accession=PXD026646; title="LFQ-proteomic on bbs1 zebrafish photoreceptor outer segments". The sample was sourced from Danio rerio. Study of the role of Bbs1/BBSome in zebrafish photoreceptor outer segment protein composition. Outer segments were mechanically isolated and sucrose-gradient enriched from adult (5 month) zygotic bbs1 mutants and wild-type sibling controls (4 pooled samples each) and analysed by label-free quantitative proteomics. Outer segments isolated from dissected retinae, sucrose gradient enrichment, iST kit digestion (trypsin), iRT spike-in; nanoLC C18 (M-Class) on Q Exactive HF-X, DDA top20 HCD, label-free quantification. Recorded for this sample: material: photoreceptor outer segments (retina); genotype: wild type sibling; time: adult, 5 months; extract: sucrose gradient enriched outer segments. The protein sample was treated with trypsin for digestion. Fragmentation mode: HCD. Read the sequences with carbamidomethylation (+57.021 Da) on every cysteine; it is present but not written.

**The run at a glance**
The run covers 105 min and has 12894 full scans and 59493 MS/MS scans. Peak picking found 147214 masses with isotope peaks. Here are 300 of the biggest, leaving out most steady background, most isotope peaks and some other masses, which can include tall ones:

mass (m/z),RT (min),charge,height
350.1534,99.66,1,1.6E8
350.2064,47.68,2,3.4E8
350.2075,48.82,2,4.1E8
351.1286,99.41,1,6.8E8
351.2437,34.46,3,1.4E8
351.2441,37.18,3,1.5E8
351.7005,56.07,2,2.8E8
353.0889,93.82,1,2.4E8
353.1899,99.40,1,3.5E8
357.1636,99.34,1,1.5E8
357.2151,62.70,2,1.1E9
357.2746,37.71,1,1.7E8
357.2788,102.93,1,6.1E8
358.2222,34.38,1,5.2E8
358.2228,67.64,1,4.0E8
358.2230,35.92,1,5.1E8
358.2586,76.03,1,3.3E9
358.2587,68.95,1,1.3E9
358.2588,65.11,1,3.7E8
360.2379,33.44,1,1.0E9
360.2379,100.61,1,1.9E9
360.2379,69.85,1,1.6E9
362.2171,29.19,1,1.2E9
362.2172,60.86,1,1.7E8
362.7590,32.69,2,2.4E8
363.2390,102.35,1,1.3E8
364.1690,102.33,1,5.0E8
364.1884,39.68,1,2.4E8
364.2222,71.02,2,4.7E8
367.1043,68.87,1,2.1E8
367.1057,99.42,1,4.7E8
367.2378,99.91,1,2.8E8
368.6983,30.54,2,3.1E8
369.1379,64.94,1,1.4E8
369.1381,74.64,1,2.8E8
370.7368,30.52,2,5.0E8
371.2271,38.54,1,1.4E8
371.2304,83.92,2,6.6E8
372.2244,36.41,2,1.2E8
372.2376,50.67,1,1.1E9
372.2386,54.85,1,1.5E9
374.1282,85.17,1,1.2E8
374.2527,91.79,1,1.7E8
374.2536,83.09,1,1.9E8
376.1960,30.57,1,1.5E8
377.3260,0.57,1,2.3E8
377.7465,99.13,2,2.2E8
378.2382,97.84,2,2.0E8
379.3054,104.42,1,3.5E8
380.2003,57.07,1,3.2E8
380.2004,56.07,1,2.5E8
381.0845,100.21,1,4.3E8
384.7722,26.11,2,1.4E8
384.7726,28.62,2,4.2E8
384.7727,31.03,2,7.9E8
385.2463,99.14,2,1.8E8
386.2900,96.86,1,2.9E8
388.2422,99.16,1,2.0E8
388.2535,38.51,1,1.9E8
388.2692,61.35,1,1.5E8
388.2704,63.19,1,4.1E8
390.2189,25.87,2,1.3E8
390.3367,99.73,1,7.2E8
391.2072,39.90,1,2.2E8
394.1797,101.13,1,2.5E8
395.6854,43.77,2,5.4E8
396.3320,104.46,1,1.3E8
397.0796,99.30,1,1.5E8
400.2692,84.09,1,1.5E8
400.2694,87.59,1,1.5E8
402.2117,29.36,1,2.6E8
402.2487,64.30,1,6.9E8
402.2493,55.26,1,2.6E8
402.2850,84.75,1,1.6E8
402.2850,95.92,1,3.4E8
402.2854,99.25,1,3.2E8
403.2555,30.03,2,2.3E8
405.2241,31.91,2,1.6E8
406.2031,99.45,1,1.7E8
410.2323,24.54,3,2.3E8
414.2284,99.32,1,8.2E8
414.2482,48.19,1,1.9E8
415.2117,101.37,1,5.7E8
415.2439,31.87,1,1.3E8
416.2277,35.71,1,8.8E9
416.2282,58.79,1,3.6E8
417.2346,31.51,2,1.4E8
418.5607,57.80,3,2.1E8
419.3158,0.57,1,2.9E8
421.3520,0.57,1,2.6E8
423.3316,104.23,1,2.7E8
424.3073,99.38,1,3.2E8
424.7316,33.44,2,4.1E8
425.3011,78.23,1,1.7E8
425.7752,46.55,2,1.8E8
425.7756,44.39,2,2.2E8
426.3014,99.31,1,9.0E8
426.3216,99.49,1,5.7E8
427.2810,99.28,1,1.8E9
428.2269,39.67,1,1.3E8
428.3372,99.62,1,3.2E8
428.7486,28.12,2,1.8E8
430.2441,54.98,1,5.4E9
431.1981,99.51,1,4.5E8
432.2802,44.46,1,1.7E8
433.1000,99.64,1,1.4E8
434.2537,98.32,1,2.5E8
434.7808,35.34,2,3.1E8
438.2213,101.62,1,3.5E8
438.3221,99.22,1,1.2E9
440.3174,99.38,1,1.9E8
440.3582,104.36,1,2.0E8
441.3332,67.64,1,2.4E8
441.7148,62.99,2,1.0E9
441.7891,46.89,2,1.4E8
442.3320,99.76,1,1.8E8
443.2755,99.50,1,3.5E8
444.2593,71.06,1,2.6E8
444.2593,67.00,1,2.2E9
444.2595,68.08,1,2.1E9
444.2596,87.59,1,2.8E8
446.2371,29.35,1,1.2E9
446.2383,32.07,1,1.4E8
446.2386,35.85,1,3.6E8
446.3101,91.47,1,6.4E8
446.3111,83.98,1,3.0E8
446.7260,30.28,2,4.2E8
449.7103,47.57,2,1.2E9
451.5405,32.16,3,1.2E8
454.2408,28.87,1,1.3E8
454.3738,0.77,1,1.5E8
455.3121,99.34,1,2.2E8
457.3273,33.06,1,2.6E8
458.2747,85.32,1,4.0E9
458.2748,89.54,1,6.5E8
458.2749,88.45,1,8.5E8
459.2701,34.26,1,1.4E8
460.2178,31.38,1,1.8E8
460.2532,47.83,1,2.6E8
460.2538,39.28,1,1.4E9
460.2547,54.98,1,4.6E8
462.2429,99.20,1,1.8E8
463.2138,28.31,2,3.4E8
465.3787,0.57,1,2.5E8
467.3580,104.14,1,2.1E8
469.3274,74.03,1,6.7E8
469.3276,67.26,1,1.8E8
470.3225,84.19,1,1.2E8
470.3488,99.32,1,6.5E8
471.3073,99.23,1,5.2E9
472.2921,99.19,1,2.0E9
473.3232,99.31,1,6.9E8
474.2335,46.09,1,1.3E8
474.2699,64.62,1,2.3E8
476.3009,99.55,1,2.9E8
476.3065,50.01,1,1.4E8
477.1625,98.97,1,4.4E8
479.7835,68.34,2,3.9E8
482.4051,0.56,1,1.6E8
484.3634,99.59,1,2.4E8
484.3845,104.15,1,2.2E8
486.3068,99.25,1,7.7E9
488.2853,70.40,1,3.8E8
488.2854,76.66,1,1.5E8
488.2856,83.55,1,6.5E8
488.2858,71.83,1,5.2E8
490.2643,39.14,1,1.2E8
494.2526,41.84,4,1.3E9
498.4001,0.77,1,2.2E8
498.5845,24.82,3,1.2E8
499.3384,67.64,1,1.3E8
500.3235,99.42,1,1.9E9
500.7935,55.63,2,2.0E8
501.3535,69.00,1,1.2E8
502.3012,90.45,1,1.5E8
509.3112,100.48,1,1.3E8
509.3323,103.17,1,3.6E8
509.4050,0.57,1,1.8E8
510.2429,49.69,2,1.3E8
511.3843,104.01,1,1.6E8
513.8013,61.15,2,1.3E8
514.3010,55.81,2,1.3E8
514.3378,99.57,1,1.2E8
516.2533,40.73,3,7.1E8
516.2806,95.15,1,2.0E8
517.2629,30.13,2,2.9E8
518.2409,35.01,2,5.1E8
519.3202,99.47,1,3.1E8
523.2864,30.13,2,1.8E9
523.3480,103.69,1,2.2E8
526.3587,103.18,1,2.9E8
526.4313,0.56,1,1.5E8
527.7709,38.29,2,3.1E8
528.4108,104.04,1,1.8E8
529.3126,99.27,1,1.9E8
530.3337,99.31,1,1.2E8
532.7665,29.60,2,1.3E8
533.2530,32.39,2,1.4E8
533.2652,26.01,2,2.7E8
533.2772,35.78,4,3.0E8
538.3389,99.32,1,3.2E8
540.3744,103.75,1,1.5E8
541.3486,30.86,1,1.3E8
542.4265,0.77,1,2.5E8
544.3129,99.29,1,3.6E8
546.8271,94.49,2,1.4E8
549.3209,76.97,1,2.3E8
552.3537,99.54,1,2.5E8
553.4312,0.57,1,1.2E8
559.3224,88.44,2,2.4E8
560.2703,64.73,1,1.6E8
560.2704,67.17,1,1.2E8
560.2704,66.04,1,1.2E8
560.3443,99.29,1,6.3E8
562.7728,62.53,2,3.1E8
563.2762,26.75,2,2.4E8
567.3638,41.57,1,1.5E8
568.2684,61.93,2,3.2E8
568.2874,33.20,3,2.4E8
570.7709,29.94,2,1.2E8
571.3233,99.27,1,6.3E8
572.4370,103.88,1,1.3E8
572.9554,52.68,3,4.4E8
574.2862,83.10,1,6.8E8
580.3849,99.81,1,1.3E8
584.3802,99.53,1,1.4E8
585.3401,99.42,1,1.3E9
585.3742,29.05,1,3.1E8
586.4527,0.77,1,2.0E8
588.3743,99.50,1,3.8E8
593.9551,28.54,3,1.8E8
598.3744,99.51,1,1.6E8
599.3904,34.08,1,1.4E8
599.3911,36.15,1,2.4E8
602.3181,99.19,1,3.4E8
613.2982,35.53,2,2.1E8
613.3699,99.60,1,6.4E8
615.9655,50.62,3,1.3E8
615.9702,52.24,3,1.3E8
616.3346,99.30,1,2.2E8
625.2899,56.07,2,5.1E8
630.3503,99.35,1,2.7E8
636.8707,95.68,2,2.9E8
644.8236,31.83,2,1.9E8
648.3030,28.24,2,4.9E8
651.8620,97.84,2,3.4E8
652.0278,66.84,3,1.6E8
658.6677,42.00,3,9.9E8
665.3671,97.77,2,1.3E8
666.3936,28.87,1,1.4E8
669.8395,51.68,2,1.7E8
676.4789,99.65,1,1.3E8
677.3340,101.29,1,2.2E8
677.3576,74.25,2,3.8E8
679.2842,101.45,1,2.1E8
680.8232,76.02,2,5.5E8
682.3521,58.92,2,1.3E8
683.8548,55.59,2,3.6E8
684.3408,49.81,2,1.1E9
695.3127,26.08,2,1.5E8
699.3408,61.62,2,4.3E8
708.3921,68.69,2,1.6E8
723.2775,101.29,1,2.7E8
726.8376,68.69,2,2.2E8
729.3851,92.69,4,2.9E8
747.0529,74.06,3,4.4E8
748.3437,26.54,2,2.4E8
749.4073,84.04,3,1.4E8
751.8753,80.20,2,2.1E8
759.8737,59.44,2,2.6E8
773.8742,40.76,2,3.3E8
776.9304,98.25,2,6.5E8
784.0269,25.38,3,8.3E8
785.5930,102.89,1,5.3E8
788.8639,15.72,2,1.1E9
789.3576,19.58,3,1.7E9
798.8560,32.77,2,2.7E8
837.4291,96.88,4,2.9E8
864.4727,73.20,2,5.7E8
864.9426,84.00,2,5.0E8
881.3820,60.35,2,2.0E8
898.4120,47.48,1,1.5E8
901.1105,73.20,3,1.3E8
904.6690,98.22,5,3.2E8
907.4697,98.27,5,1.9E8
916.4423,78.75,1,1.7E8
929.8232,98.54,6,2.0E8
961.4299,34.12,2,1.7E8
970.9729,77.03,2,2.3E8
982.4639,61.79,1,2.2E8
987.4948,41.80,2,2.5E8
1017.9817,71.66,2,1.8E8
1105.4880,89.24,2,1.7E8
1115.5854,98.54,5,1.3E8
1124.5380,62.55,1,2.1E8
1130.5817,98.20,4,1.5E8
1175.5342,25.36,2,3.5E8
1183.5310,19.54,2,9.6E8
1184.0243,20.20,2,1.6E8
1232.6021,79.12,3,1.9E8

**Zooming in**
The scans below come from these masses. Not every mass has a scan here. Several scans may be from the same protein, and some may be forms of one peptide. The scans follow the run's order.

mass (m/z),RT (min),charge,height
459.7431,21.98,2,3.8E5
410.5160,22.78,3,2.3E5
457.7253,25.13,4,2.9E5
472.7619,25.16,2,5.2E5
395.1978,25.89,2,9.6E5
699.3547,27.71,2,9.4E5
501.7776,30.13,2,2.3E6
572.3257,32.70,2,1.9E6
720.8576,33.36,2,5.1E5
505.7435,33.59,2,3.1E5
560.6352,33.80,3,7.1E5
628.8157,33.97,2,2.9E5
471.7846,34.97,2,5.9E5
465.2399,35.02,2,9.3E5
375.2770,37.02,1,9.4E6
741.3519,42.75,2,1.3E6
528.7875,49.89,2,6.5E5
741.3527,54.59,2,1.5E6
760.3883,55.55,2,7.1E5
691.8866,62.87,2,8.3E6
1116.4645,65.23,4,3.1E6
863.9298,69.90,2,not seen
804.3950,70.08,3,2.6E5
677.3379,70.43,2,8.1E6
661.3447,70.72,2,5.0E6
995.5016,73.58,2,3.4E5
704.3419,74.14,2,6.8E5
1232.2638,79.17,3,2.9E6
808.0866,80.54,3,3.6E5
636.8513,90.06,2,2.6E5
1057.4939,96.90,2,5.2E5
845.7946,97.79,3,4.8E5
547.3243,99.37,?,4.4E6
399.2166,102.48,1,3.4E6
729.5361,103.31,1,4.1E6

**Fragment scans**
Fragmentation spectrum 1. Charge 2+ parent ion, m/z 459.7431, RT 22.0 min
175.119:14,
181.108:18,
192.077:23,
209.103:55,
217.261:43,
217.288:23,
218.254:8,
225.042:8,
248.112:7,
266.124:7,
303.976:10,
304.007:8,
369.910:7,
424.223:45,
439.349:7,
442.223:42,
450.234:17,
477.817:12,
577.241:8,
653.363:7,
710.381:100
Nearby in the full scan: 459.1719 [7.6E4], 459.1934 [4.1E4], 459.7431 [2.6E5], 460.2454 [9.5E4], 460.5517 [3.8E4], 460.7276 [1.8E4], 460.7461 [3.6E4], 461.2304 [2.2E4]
Peptide candidates:
* AHGYTLTR (confidence 0.85)
* something unlisted (confidence 0.15)
Source protein: Pyruvate dehydrogenase E1 subunit alpha 1a isoform X1 (pdha1a, A0AC58JI97)
Assignments: [(175.119, "y1+"), (181.108, "a2+"), (209.103, "b2+"), (248.112, "b3-H2O+"), (266.124, "b3+"), (424.223, "y7++"), (653.363, "y5+"), (710.381, "y6+")]

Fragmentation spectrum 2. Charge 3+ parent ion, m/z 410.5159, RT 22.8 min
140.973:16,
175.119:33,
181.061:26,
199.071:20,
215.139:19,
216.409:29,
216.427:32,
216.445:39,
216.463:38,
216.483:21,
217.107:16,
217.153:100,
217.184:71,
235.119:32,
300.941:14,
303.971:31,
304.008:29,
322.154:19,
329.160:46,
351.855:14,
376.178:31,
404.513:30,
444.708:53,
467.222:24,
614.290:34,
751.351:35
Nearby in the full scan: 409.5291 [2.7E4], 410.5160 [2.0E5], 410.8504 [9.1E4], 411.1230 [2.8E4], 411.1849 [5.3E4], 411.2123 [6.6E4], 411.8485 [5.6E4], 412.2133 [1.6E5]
Peptide candidates:
* EDPHHFYER (confidence 0.99)
Source protein: Cytoplasmic dynein 1 heavy chain 1 isoform X1 (dync1h1, A0AC58HM74)
Assignments: [(175.119, "y1+"), (329.160, "y7+++"), (376.178, "y5++"), (404.513, "parent-H2O+++"), (444.708, "y6++"), (467.222, "y3+"), (614.290, "y4+"), (751.351, "y5+")]

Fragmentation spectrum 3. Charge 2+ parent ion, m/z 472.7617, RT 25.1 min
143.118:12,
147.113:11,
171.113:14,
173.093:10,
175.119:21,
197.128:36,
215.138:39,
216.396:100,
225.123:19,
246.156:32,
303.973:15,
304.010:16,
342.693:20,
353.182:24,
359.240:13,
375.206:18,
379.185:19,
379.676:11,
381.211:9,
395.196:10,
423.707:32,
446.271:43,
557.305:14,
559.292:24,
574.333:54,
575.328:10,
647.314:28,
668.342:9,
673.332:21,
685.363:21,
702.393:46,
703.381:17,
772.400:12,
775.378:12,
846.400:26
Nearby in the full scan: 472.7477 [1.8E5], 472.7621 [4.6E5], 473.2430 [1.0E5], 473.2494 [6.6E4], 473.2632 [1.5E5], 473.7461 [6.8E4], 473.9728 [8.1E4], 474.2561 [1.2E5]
Peptide candidates:
* ELQQSIAR (confidence 0.99)
Source protein: Programmed cell death 6-interacting protein (pdcd6ip, A0A8M2B6D5)
Assignments: [(175.119, "y1+"), (215.138, "a2+"), (225.123, "b2-H2O+"), (246.156, "y2+"), (342.693, "y6-H2O++"), (353.182, "b3-H2O+"), (359.240, "y3+"), (446.271, "y4+"), (557.305, "y5-NH3+"), (574.333, "y5+"), (685.363, "y6-NH3+"), (702.393, "y6+")]
Probable second peptide in the scan: ATVNPSPMK/2 at m/z 472.75, with y1+ 147.113, b2+ 173.093, y3+ 375.206, y5+ 559.292, y6+ 673.332, y7+ 772.400

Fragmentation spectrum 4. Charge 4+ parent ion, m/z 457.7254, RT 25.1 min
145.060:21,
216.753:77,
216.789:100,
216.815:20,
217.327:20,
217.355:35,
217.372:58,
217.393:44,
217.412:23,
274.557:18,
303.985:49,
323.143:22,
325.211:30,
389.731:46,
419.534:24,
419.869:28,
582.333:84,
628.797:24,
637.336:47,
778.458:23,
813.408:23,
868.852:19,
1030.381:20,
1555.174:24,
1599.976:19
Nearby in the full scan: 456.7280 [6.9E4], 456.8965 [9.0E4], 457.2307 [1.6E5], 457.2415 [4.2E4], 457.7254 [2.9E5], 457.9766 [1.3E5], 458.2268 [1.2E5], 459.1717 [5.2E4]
Peptide candidates:
* SGVYQHM[Oxidation]SGSPVGGHAIK (confidence 0.60)
* something unlisted (confidence 0.40)
Source protein: Cathepsin B (ctsba, Q6PH75), if the peptide is right
Assignments: [(145.060, "b2+"), (389.731, "y8++"), (582.333, "y6+"), (778.458, "y8+")]

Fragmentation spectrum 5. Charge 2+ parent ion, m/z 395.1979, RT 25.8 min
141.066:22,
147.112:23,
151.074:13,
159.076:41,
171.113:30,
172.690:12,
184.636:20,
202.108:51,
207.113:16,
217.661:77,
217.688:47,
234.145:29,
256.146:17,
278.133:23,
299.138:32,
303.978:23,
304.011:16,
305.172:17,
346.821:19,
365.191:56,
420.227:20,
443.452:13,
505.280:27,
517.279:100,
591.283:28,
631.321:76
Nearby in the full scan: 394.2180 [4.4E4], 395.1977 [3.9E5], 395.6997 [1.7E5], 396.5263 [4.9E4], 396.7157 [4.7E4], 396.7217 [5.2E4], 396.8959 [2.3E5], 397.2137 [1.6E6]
Peptide candidates:
* GTNPWSK (confidence 0.99)
Source protein: Pyruvate dehydrogenase E1 subunit alpha 1a isoform X1 (pdha1a, A0AC58JI97)
Assignments: [(141.066, "b2-H2O+"), (147.112, "y1+"), (159.076, "b2+"), (234.145, "y2+"), (420.227, "y3+"), (517.279, "y4+"), (631.321, "y5+")]

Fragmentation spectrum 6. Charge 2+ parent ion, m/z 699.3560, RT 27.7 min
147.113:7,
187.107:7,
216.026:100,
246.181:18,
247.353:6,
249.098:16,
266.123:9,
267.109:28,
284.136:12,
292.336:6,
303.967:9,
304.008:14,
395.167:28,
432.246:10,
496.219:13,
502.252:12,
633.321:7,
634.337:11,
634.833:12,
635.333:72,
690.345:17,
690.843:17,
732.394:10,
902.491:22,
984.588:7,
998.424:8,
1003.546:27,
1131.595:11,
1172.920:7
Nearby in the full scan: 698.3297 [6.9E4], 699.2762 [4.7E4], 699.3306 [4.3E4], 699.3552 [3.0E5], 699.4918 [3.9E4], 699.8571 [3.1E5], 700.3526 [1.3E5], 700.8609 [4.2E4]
Peptide candidates:
* [Acetyl]-SHQTGIQATGEVK (confidence 0.99)
Source protein: Twinfilin-1 (twf1b, Q6DKF4)
Assignments: [(147.113, "y1+"), (246.181, "y2+"), (249.098, "b2-H2O+"), (266.123, "int. HQ"), (267.109, "b2+"), (395.167, "b3+"), (432.246, "y4+"), (496.219, "b4+"), (634.833, "y12++"), (690.345, "parent-H2O++"), (690.843, "parent-NH3++"), (732.394, "y7+"), (902.491, "y9+"), (1003.546, "y10+"), (1131.595, "y11+")]

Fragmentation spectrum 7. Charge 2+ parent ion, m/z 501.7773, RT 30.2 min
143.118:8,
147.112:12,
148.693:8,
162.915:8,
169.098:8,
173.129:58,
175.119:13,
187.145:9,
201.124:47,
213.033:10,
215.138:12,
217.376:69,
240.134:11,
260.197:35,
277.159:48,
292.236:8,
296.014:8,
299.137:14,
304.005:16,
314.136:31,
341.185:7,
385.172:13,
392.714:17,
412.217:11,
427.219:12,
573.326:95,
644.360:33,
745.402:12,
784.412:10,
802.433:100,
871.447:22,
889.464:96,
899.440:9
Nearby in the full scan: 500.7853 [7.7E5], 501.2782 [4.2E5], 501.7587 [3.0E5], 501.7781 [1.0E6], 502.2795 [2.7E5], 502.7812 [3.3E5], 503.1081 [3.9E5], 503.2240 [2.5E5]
Peptide candidates:
* LSGTAPTDLK (confidence 0.99)
Source protein: Twinfilin-1 (twf1b, Q6DKF4)
Assignments: [(147.112, "y1+"), (169.098, "int. AP"), (173.129, "a2+"), (201.124, "b2+"), (240.134, "b3-H2O+"), (260.197, "y2+"), (314.136, "int. PTD"), (341.185, "b4-H2O+"), (385.172, "int. APTD"), (392.714, "y8-H2O++"), (412.217, "b5-H2O+"), (427.219, "int. PTDL"), (573.326, "y5+"), (644.360, "y6+"), (745.402, "y7+"), (784.412, "y8-H2O+"), (802.433, "y8+"), (871.447, "y9-H2O+"), (889.464, "y9+")]

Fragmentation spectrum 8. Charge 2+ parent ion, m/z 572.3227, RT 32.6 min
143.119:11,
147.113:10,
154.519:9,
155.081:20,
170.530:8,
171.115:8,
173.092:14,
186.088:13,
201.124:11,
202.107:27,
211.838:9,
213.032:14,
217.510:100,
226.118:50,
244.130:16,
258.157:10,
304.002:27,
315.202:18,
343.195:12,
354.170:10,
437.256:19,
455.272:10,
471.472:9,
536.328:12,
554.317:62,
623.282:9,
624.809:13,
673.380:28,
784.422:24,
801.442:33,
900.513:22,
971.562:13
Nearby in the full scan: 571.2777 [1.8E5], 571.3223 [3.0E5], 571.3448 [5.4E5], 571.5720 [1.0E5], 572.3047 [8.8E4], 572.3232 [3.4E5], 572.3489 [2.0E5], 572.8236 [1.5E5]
Peptide candidates:
* ATAVQTPLSQK (confidence 0.99)
Source protein: Programmed cell death 6-interacting protein (pdcd6ip, A0A8M2B6D5)
Assignments: [(147.113, "y1+"), (155.081, "b2-H2O+"), (173.092, "b2+"), (226.118, "b3-H2O+"), (244.130, "b3+"), (315.202, "a4+"), (343.195, "b4+"), (673.380, "y6+"), (784.422, "y7-NH3+"), (801.442, "y7+"), (900.513, "y8+"), (971.562, "y9+")]

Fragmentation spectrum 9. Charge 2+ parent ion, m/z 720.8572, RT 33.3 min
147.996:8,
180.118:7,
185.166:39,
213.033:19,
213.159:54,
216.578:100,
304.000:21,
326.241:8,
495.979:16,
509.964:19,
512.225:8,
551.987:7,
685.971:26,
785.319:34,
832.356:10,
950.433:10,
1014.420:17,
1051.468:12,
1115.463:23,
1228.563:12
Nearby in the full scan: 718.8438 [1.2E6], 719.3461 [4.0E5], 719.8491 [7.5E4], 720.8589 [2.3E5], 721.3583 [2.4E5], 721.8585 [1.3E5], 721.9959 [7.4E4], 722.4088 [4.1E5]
Peptide candidates:
* VLLTTQGTDM[Oxidation]M[Oxidation]AK (confidence 0.90)
Source protein: Cytoplasmic dynein 1 heavy chain 1 isoform X1 (dync1h1, A0AC58HM74)
Assignments: [(185.166, "a2+"), (213.159, "b2+"), (326.241, "b3+"), (512.225, "y4+"), (785.319, "y7+"), (1014.420, "y9+"), (1051.468, "y10-CH4SO+"), (1115.463, "y10+"), (1228.563, "y11+")]

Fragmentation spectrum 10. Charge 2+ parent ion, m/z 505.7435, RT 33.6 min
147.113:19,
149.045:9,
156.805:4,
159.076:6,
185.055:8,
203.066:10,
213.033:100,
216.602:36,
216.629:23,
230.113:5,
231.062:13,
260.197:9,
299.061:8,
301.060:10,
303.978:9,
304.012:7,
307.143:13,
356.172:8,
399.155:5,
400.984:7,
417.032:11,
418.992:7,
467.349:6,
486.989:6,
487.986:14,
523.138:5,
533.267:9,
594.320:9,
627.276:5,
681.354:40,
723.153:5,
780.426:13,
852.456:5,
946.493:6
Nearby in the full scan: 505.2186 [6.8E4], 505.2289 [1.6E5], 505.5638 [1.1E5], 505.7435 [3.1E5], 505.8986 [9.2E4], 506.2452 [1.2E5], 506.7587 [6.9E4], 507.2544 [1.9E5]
Peptide candidates:
* DDVSLNGYK (confidence 0.85)
* something unlisted (confidence 0.15)
Source protein: Twinfilin-1 (twf1b, Q6DKF4)
Assignments: [(147.113, "y1+"), (203.066, "a2+"), (231.062, "b2+"), (399.155, "b4-H2O+"), (594.320, "y5+"), (681.354, "y6+"), (780.426, "y7+")]

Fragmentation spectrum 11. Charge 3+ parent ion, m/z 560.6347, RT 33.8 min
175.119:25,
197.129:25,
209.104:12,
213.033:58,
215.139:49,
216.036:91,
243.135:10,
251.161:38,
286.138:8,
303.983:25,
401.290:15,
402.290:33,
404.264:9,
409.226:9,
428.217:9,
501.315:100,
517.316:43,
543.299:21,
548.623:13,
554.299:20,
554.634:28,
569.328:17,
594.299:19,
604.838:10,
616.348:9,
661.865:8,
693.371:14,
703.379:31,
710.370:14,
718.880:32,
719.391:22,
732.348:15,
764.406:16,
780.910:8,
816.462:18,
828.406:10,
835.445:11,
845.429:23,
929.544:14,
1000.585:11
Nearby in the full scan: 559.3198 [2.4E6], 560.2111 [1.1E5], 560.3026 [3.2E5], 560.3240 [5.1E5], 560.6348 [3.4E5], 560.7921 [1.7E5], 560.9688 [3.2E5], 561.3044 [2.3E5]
Peptide candidates:
* EINNAHAILSDPTKR as its M+1 isotope (confidence 0.99)
Source protein: DnaJ homolog subfamily C member 5 (dnajc5ab, E7FF34)
Assignments: [(175.119, "y1+"), (209.104, "int. AH"), (215.139, "a2+"), (243.135, "b2+"), (251.161, "y4++"), (404.264, "y3+"), (501.315, "y4+"), (554.299, "parent-H2O+++"), (554.634, "parent-NH3+++"), (569.328, "y10++"), (604.838, "y11++"), (616.348, "y5+"), (661.865, "y12++"), (703.379, "y6+"), (710.370, "y13-NH3++"), (718.880, "y13++"), (732.348, "b7-H2O+"), (816.462, "y7+"), (845.429, "b8-H2O+"), (929.544, "y8+"), (1000.585, "y9+")]

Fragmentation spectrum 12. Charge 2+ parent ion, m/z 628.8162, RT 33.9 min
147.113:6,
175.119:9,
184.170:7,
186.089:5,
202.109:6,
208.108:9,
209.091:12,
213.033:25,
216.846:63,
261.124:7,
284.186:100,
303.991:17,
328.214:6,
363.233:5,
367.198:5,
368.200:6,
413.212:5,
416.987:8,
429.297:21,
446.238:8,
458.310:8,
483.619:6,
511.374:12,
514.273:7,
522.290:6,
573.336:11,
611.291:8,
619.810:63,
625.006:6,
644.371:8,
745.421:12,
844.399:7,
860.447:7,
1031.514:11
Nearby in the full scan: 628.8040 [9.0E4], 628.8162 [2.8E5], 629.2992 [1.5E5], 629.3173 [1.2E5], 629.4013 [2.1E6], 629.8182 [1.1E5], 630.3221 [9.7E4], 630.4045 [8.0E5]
Peptide candidates:
* QPGNDTADAVLR (confidence 0.99)
Source protein: Prefoldin subunit 3 (vbp1, Q503D5)
Assignments: [(175.119, "y1+"), (208.108, "b2-H2O+"), (209.091, "b2-NH3+"), (458.310, "y4+"), (573.336, "y5+"), (619.810, "parent-H2O++"), (644.371, "y6+"), (745.421, "y7+"), (860.447, "y8+"), (1031.514, "y10+")]

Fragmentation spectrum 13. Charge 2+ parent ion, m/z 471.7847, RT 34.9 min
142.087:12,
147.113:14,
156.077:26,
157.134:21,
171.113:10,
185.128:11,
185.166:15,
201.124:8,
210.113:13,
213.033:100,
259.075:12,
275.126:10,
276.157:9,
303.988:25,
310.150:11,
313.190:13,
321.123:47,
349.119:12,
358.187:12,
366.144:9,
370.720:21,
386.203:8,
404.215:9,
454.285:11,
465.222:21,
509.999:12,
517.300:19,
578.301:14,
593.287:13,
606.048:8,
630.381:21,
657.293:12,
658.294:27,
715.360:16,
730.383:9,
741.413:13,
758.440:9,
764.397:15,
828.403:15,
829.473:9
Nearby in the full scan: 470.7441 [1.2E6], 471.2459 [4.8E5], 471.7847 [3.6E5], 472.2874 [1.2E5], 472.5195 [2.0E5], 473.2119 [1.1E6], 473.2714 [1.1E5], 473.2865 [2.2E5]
Peptide candidates:
* LAQIIQEK (confidence 0.95)
Source protein: ELMO domain-containing protein 2 isoform X1 (elmod2, A0A8M3AT43)
Assignments: [(147.113, "y1+"), (157.134, "a2+"), (185.128, "b2+"), (276.157, "y2+"), (313.190, "b3+"), (370.720, "y6-H2O++"), (386.203, "y3-H2O+"), (404.215, "y3+"), (517.300, "y4+"), (630.381, "y5+"), (741.413, "y6-NH3+"), (758.440, "y6+"), (829.473, "y7+")]

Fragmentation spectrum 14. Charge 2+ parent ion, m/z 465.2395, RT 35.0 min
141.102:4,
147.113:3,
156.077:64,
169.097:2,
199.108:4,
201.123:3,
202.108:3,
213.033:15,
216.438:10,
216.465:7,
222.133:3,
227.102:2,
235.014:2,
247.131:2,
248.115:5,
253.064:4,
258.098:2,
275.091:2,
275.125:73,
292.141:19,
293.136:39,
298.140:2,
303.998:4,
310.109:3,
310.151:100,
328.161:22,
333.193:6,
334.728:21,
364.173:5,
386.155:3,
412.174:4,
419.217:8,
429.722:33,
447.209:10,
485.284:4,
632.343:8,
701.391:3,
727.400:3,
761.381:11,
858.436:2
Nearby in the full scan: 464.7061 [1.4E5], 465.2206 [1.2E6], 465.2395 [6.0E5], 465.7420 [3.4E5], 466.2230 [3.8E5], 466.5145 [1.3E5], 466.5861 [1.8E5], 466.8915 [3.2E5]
Peptide candidates:
* APEAEVWK (confidence 0.90)
Source protein: Lysosome-associated membrane glycoprotein 5 (lamp5, A8WFR0)
Assignments: [(141.102, "a2+"), (147.113, "y1+"), (169.097, "b2+"), (298.140, "b3+"), (333.193, "y2+"), (429.722, "y7++"), (632.343, "y5+"), (761.381, "y6+"), (858.436, "y7+")]

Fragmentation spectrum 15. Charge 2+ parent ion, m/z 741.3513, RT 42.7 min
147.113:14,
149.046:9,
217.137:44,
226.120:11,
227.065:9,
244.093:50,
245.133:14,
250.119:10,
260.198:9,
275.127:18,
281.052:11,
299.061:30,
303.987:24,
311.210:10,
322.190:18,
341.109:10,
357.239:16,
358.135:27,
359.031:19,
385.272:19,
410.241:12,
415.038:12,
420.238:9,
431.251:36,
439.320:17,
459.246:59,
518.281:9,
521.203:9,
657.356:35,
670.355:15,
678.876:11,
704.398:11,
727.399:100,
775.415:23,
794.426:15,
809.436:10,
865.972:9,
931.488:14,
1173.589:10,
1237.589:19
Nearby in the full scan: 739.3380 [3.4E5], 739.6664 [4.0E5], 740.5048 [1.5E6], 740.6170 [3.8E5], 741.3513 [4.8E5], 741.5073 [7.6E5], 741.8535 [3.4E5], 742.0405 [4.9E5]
Peptide candidates:
* MLSNNM[Oxidation]ASVEELK (confidence 0.90)
Source protein: Pyruvate dehydrogenase E1 subunit alpha 1a isoform X1 (pdha1a, A0AC58JI97)
Assignments: [(147.113, "y1+"), (217.137, "a2+"), (245.133, "b2+"), (260.198, "y2+"), (518.281, "y4+"), (775.415, "y7+"), (1237.589, "y11+")]

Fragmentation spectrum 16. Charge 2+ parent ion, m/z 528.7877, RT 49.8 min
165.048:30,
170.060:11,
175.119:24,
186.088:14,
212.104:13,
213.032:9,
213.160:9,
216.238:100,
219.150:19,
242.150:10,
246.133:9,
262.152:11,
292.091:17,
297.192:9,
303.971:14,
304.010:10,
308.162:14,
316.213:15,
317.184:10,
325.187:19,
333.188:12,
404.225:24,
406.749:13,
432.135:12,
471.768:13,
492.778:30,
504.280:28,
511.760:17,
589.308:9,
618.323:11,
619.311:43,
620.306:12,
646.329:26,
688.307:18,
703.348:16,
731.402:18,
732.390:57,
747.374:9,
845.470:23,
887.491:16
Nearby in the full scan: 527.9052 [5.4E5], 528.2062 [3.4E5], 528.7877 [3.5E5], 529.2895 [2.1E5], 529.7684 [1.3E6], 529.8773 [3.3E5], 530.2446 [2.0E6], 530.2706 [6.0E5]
Peptide candidates:
* NPLIDTVER (confidence 0.99)
Source protein: Twinfilin-1 (twf1b, Q6DKF4)
Assignments: [(175.119, "y1+"), (212.104, "b2+"), (297.192, "a3+"), (308.162, "b3-NH3+"), (325.187, "b3+"), (471.768, "y8++"), (504.280, "y4+"), (619.311, "y5+"), (732.390, "y6+"), (845.470, "y7+")]

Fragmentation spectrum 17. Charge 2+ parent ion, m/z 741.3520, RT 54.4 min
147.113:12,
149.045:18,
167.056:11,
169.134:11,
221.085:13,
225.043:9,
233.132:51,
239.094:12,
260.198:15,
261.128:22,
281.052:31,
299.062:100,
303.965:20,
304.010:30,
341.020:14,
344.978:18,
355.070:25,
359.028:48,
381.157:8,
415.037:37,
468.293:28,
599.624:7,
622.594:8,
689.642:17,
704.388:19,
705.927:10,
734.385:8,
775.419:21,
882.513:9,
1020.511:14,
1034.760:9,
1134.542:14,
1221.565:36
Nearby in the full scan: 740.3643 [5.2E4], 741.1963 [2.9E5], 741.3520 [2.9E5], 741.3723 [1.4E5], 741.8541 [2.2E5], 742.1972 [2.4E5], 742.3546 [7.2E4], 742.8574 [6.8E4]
Same precursor as scan 15, but 12 min later. A modification may sit on another residue here, which would move the fragments between the two sites. Recurring here: scan 15's y1+, y2+ and y7+.
Peptide candidates:
* M[Oxidation]LSNNMASVEELK (confidence 0.99)
Source protein: Pyruvate dehydrogenase E1 subunit alpha 1a isoform X1 (pdha1a, A0AC58JI97)
Assignments: [(147.113, "y1+"), (233.132, "a2+"), (260.198, "y2+"), (261.128, "b2+"), (704.388, "y6+"), (775.419, "y7+"), (1020.511, "y9+"), (1134.542, "y10+"), (1221.565, "y11+")]

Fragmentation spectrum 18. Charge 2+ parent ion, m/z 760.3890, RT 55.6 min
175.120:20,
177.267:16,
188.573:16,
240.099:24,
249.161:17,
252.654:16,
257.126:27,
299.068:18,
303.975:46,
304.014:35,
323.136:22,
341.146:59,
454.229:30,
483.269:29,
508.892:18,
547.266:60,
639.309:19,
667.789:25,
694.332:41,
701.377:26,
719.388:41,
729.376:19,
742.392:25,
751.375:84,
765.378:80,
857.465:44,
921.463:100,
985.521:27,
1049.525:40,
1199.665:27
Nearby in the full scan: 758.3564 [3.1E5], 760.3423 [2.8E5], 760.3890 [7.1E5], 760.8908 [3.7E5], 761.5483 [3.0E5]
Peptide candidates:
* QQTLQGVAFPM[Oxidation]QR (confidence 0.99)
Source protein: Twinfilin-1 (twf1b, Q6DKF4)
Assignments: [(175.120, "y1+"), (240.099, "b2-NH3+"), (257.126, "b2+"), (341.146, "b3-NH3+"), (454.229, "b4-NH3+"), (483.269, "y4-CH4SO+"), (547.266, "y4+"), (639.309, "b6-NH3+"), (694.332, "y5+"), (701.377, "y6-CH4SO+"), (751.375, "parent-H2O++"), (765.378, "y6+"), (857.465, "y8-CH4SO+"), (921.463, "y8+"), (985.521, "y9-CH4SO+"), (1049.525, "y9+"), (1199.665, "y11-CH4SO+")]

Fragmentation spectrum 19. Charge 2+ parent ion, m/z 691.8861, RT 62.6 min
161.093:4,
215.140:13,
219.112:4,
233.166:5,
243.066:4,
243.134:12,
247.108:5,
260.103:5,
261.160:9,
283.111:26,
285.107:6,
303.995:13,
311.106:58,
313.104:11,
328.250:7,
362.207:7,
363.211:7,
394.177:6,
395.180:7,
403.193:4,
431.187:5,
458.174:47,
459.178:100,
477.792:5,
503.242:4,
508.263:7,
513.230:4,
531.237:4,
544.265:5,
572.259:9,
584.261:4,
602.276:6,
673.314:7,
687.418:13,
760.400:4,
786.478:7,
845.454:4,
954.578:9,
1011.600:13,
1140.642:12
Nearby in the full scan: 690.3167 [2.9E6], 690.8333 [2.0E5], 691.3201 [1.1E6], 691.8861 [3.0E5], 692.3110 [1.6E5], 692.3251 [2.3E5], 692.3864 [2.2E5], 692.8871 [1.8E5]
Peptide candidates:
* LEEGPAVQAVLTR (confidence 0.90)
Source protein: Pyruvate dehydrogenase E1 subunit alpha 1a isoform X1 (pdha1a, A0AC58JI97)
Assignments: [(215.140, "a2+"), (243.134, "b2+"), (477.792, "y9++"), (687.418, "y6+"), (954.578, "y9+"), (1011.600, "y10+"), (1140.642, "y11+")]

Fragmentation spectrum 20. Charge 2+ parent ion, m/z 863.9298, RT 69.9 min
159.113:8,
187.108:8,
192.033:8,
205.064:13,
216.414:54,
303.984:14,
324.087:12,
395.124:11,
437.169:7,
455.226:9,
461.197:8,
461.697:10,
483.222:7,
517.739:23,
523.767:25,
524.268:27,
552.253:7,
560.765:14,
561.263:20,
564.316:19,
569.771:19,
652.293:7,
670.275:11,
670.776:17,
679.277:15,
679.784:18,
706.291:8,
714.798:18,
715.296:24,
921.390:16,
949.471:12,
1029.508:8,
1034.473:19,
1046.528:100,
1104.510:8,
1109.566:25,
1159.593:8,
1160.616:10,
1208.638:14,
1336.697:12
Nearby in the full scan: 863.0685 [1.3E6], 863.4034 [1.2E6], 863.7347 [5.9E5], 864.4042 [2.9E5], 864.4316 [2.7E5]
Peptide candidates:
* GM[Oxidation]VSGAVSEISSSLTGTK (confidence 0.90)
Source protein: Vacuolar proton pump subunit B (atp6v1b2, Q8QHA6)
Assignments: [(205.064, "b2+"), (455.226, "b6-CH4SO+"), (1034.473, "b11+"), (1109.566, "y11+"), (1208.638, "y12+"), (1336.697, "y14+")]

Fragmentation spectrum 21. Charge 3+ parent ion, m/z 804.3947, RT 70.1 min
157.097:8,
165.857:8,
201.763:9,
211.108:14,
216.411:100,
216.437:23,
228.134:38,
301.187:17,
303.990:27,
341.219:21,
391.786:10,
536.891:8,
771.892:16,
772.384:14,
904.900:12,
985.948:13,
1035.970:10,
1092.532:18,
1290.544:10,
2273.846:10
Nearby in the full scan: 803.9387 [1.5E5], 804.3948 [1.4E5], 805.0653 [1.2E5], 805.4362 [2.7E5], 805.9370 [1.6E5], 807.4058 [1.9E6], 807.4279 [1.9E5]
Peptide candidates:
* VQLVYDTSENTHFINAYNPGK as its M+1 isotope (confidence 0.60)
* something unlisted (confidence 0.40)
Source protein: Lysosome-associated membrane glycoprotein 5 (lamp5, A8WFR0), if the peptide is right
Assignments: [(211.108, "b2-NH3+"), (228.134, "b2+"), (301.187, "y3+"), (341.219, "b3+"), (985.948, "y17++")]

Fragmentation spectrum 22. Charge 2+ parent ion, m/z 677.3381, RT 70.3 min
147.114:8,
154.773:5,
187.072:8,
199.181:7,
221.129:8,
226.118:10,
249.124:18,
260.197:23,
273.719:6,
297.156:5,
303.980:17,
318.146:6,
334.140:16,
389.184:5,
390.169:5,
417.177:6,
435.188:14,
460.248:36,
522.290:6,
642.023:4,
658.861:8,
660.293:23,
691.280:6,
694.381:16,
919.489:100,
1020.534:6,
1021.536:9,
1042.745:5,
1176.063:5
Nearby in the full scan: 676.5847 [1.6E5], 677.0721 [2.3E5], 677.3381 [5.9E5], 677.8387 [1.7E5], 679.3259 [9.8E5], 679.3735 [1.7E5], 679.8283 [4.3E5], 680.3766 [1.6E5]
Peptide candidates:
* ADFTPQATFDIK (confidence 0.99)
Source protein: Pyruvate dehydrogenase E1 subunit alpha 1a isoform X1 (pdha1a, A0AC58JI97)
Assignments: [(147.114, "y1+"), (187.072, "b2+"), (221.129, "int. FT-CO"), (226.118, "int. PQ"), (249.124, "int. FT"), (260.197, "y2+"), (297.156, "int. PQA"), (334.140, "b3+"), (417.177, "b4-H2O+"), (435.188, "b4+"), (460.248, "y8++"), (522.290, "y4+"), (660.293, "b6+"), (694.381, "y6+"), (919.489, "y8+"), (1020.534, "y9+")]

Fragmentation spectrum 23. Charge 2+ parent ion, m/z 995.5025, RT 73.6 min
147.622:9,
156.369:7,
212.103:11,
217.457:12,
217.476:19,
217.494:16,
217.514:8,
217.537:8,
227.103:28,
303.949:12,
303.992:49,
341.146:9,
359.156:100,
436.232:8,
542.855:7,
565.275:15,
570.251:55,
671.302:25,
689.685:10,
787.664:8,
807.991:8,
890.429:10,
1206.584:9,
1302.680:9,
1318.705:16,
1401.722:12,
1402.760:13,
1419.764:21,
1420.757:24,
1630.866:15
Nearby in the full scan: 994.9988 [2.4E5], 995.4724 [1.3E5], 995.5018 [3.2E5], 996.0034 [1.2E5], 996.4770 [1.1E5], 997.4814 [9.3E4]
Peptide candidates:
* GHLQEPEVTLTLTPNPEN as its M+1 isotope (confidence 0.90)
Source protein: ELMO domain-containing protein 2 isoform X1 (elmod2, A0A8M3AT43)
Assignments: [(212.103, "int. PN"), (227.103, "int. EP"), (341.146, "y3-H2O+"), (359.156, "y3+"), (436.232, "b4+"), (565.275, "b5+"), (570.251, "y5+"), (671.302, "y6+"), (890.429, "b8+"), (1318.705, "b12+"), (1401.722, "b13-H2O+"), (1419.764, "b13+"), (1420.757, "b13+ isotope"), (1630.866, "b15+")]

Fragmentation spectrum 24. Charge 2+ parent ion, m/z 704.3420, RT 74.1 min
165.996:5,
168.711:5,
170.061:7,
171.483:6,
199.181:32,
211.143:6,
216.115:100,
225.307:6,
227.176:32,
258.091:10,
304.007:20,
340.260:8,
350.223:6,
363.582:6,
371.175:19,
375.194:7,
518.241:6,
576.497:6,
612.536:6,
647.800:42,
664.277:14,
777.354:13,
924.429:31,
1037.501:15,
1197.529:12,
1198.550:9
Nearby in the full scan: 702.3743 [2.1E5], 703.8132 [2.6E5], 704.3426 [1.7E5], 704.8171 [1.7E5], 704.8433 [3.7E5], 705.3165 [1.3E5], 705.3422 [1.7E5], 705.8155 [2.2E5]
Peptide candidates:
* LPCIFICENNK (confidence 0.99)
Source protein: Pyruvate dehydrogenase E1 subunit alpha 1a isoform X1 (pdha1a, A0AC58JI97)
Assignments: [(211.143, "b2+"), (371.175, "b3+"), (375.194, "y3+"), (518.241, "int. PCIF"), (647.800, "y10++"), (664.277, "y5+"), (777.354, "y6+"), (924.429, "y7+"), (1037.501, "y8+"), (1197.529, "y9+")]

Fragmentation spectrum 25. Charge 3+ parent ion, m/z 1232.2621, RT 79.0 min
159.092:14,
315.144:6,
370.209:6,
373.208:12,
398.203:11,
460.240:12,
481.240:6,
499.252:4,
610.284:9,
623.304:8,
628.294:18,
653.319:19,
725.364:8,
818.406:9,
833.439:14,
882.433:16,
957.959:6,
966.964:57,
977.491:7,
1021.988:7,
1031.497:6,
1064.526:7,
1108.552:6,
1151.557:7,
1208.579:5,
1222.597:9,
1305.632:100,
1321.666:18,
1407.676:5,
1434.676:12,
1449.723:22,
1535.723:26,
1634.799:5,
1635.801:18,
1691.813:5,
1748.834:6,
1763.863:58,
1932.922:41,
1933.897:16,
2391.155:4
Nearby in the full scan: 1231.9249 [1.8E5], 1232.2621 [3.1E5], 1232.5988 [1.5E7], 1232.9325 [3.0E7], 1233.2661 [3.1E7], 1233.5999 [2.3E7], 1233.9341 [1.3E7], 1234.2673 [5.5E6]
Peptide candidates:
* RFPTALSGADTFGGSSSTSSQFSSCIETPILDTLR as its M+1 isotope (confidence 0.35)
* something unlisted (confidence 0.65)
Source protein: Potassium/sodium hyperpolarization-activated cyclic nucleotide-gated channel 3 (hcn4l, A0A8N7TEJ3), if the peptide is right
Assignments: [(957.959, "b20++"), (977.491, "y17++"), (1021.988, "b21++"), (1321.666, "b13+"), (1535.723, "b16-NH3+"), (1634.799, "y14-NH3+"), (1635.801, "y14-NH3+ isotope")]

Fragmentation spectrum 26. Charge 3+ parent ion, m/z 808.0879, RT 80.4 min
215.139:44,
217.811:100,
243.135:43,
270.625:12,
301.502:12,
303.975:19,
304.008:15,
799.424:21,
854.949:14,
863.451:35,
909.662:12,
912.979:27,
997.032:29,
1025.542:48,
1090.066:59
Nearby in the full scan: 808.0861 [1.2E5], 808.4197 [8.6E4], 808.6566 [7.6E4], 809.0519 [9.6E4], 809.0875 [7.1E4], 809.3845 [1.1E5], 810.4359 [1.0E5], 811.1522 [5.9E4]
Peptide candidates:
* LEEGPAVQAVLTREEGLQYYR as its M+1 isotope (confidence 0.90)
Source protein: Pyruvate dehydrogenase E1 subunit alpha 1a isoform X1 (pdha1a, A0AC58JI97)
Assignments: [(215.139, "a2+"), (243.135, "b2+"), (863.451, "y14++"), (912.979, "y15++"), (997.032, "y17++"), (1025.542, "y18++"), (1090.066, "y19++")]

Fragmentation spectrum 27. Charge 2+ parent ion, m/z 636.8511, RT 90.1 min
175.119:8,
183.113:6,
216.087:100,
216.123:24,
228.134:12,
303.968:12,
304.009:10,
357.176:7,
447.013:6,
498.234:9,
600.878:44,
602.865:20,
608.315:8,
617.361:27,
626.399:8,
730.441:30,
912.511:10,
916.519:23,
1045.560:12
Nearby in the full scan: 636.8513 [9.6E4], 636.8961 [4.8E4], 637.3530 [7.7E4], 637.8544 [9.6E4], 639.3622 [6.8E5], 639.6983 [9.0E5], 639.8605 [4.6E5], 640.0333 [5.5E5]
Peptide candidates:
* INEWLTLVER (confidence 0.99)
Source protein: Cytoplasmic dynein 1 heavy chain 1 isoform X1 (dync1h1, A0AC58HM74)
Assignments: [(175.119, "y1+"), (228.134, "b2+"), (357.176, "b3+"), (617.361, "y5+"), (730.441, "y6+"), (916.519, "y7+"), (1045.560, "y8+")]

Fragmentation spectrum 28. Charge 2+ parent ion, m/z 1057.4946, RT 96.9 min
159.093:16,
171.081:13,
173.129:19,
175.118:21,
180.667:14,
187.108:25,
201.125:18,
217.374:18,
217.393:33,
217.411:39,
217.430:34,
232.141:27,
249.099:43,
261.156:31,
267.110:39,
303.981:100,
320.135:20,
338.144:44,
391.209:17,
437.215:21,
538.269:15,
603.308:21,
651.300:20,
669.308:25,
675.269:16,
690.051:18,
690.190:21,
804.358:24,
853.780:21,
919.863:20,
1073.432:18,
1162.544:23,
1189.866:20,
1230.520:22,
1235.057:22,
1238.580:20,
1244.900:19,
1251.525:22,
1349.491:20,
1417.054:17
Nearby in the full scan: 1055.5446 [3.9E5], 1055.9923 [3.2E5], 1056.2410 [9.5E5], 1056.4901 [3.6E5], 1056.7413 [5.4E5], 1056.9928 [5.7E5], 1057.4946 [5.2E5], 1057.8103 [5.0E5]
Peptide candidates: unassigned

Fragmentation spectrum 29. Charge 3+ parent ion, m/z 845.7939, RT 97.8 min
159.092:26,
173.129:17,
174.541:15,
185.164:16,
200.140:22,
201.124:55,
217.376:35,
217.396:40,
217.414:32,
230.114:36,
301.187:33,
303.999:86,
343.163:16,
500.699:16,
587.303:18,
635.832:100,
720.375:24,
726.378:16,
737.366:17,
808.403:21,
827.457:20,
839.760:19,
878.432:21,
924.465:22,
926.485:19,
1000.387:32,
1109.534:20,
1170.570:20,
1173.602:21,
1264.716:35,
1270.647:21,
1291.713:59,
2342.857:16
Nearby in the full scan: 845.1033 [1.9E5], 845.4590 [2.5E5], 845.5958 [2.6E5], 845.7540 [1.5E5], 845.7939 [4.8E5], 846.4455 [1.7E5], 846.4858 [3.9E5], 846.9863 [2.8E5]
Peptide candidates:
* KLVPLLLEDGADPPASLESALEEK as its M+1 isotope (confidence 0.60)
* something unlisted (confidence 0.40)
Source protein: Cytoplasmic dynein 1 heavy chain 1 isoform X1 (dync1h1, A0AC58HM74), if the peptide is right
Assignments: [(587.303, "y11++"), (635.832, "y12++"), (1173.602, "y11+"), (1264.716, "b12+"), (1270.647, "y12+")]

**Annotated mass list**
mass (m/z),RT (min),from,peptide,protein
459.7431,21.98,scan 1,AHGYTLTR,pdha1a
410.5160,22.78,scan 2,EDPHHFYER,dync1h1
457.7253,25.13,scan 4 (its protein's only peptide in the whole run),SGVYQHM[Oxidation]SGSPVGGHAIK (uncertain),"ctsba, if the peptide is right (rests on one peptide)"
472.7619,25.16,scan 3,ELQQSIAR,pdcd6ip
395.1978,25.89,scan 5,GTNPWSK,pdha1a
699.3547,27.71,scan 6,[Acetyl]-SHQTGIQATGEVK,twf1b
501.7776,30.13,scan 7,LSGTAPTDLK,twf1b
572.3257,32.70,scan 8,ATAVQTPLSQK,pdcd6ip
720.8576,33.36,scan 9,VLLTTQGTDM[Oxidation]M[Oxidation]AK,dync1h1
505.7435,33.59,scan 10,DDVSLNGYK,twf1b
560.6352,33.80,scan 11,EINNAHAILSDPTKR as its M+1 isotope,dnajc5ab
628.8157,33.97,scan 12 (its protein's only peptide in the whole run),QPGNDTADAVLR,vbp1 (rests on one peptide)
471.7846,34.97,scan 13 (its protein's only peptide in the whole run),LAQIIQEK,elmod2 (rests on one peptide)
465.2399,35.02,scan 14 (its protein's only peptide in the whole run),APEAEVWK,lamp5 (rests on one peptide)
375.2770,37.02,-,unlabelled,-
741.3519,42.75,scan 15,MLSNNM[Oxidation]ASVEELK,pdha1a
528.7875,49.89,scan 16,NPLIDTVER,twf1b
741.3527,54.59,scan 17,M[Oxidation]LSNNMASVEELK,pdha1a
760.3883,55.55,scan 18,QQTLQGVAFPM[Oxidation]QR,twf1b
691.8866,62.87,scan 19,LEEGPAVQAVLTR,pdha1a
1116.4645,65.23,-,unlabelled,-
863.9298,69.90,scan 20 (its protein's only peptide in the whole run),GM[Oxidation]VSGAVSEISSSLTGTK,atp6v1b2 (rests on one peptide)
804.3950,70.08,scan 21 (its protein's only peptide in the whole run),VQLVYDTSENTHFINAYNPGK as its M+1 isotope (uncertain),"lamp5, if the peptide is right (rests on one peptide)"
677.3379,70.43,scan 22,ADFTPQATFDIK,pdha1a
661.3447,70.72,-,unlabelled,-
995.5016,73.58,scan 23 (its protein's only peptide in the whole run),GHLQEPEVTLTLTPNPEN as its M+1 isotope,elmod2 (rests on one peptide)
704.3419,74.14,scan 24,LPCIFICENNK,pdha1a
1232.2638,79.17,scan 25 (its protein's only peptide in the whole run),RFPTALSGADTFGGSSSTSSQFSSCIETPILDTLR as its M+1 isotope (only a guess),"hcn4l, if the peptide is right (rests on one peptide)"
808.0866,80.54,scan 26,LEEGPAVQAVLTREEGLQYYR as its M+1 isotope,pdha1a
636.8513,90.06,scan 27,INEWLTLVER,dync1h1
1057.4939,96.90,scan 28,unlabelled,-
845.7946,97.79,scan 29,KLVPLLLEDGADPPASLESALEEK as its M+1 isotope (uncertain),"dync1h1, if the peptide is right"
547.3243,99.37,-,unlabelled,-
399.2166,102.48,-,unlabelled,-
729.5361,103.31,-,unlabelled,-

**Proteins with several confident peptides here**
- Scans 1, 5, 15, 17, 19, 22, 24 and 26: 7 peptides of Pyruvate dehydrogenase E1 subunit alpha 1a isoform X1 (pdha1a, A0AC58JI97). These scans cover residues 242-253, 260-280, 334-341, 430-440, 538-550 and 593-599 of its 604 residues.
- Scans 2, 9 and 27: 3 peptides of Cytoplasmic dynein 1 heavy chain 1 isoform X1 (dync1h1, A0AC58HM74). These scans cover residues 1697-1706, 4328-4340 and 4626-4634 of its 4642 residues. Scan 29 may belong here too.
- Scans 3 and 8: 2 peptides of Programmed cell death 6-interacting protein (pdcd6ip, A0A8M2B6D5). These scans cover residues 342-352 and 710-717 of its 871 residues.
- Scans 6, 7, 10, 16 and 18: 5 peptides of Twinfilin-1 (twf1b, Q6DKF4). These scans cover residues 2-14, 127-135, 172-184, 214-223 and 277-285 of its 349 residues.
- Scans 13 and 23: 2 peptides of ELMO domain-containing protein 2 isoform X1 (elmod2, A0A8M3AT43). These scans cover residues 105-112 and 311-328 of its 328 residues.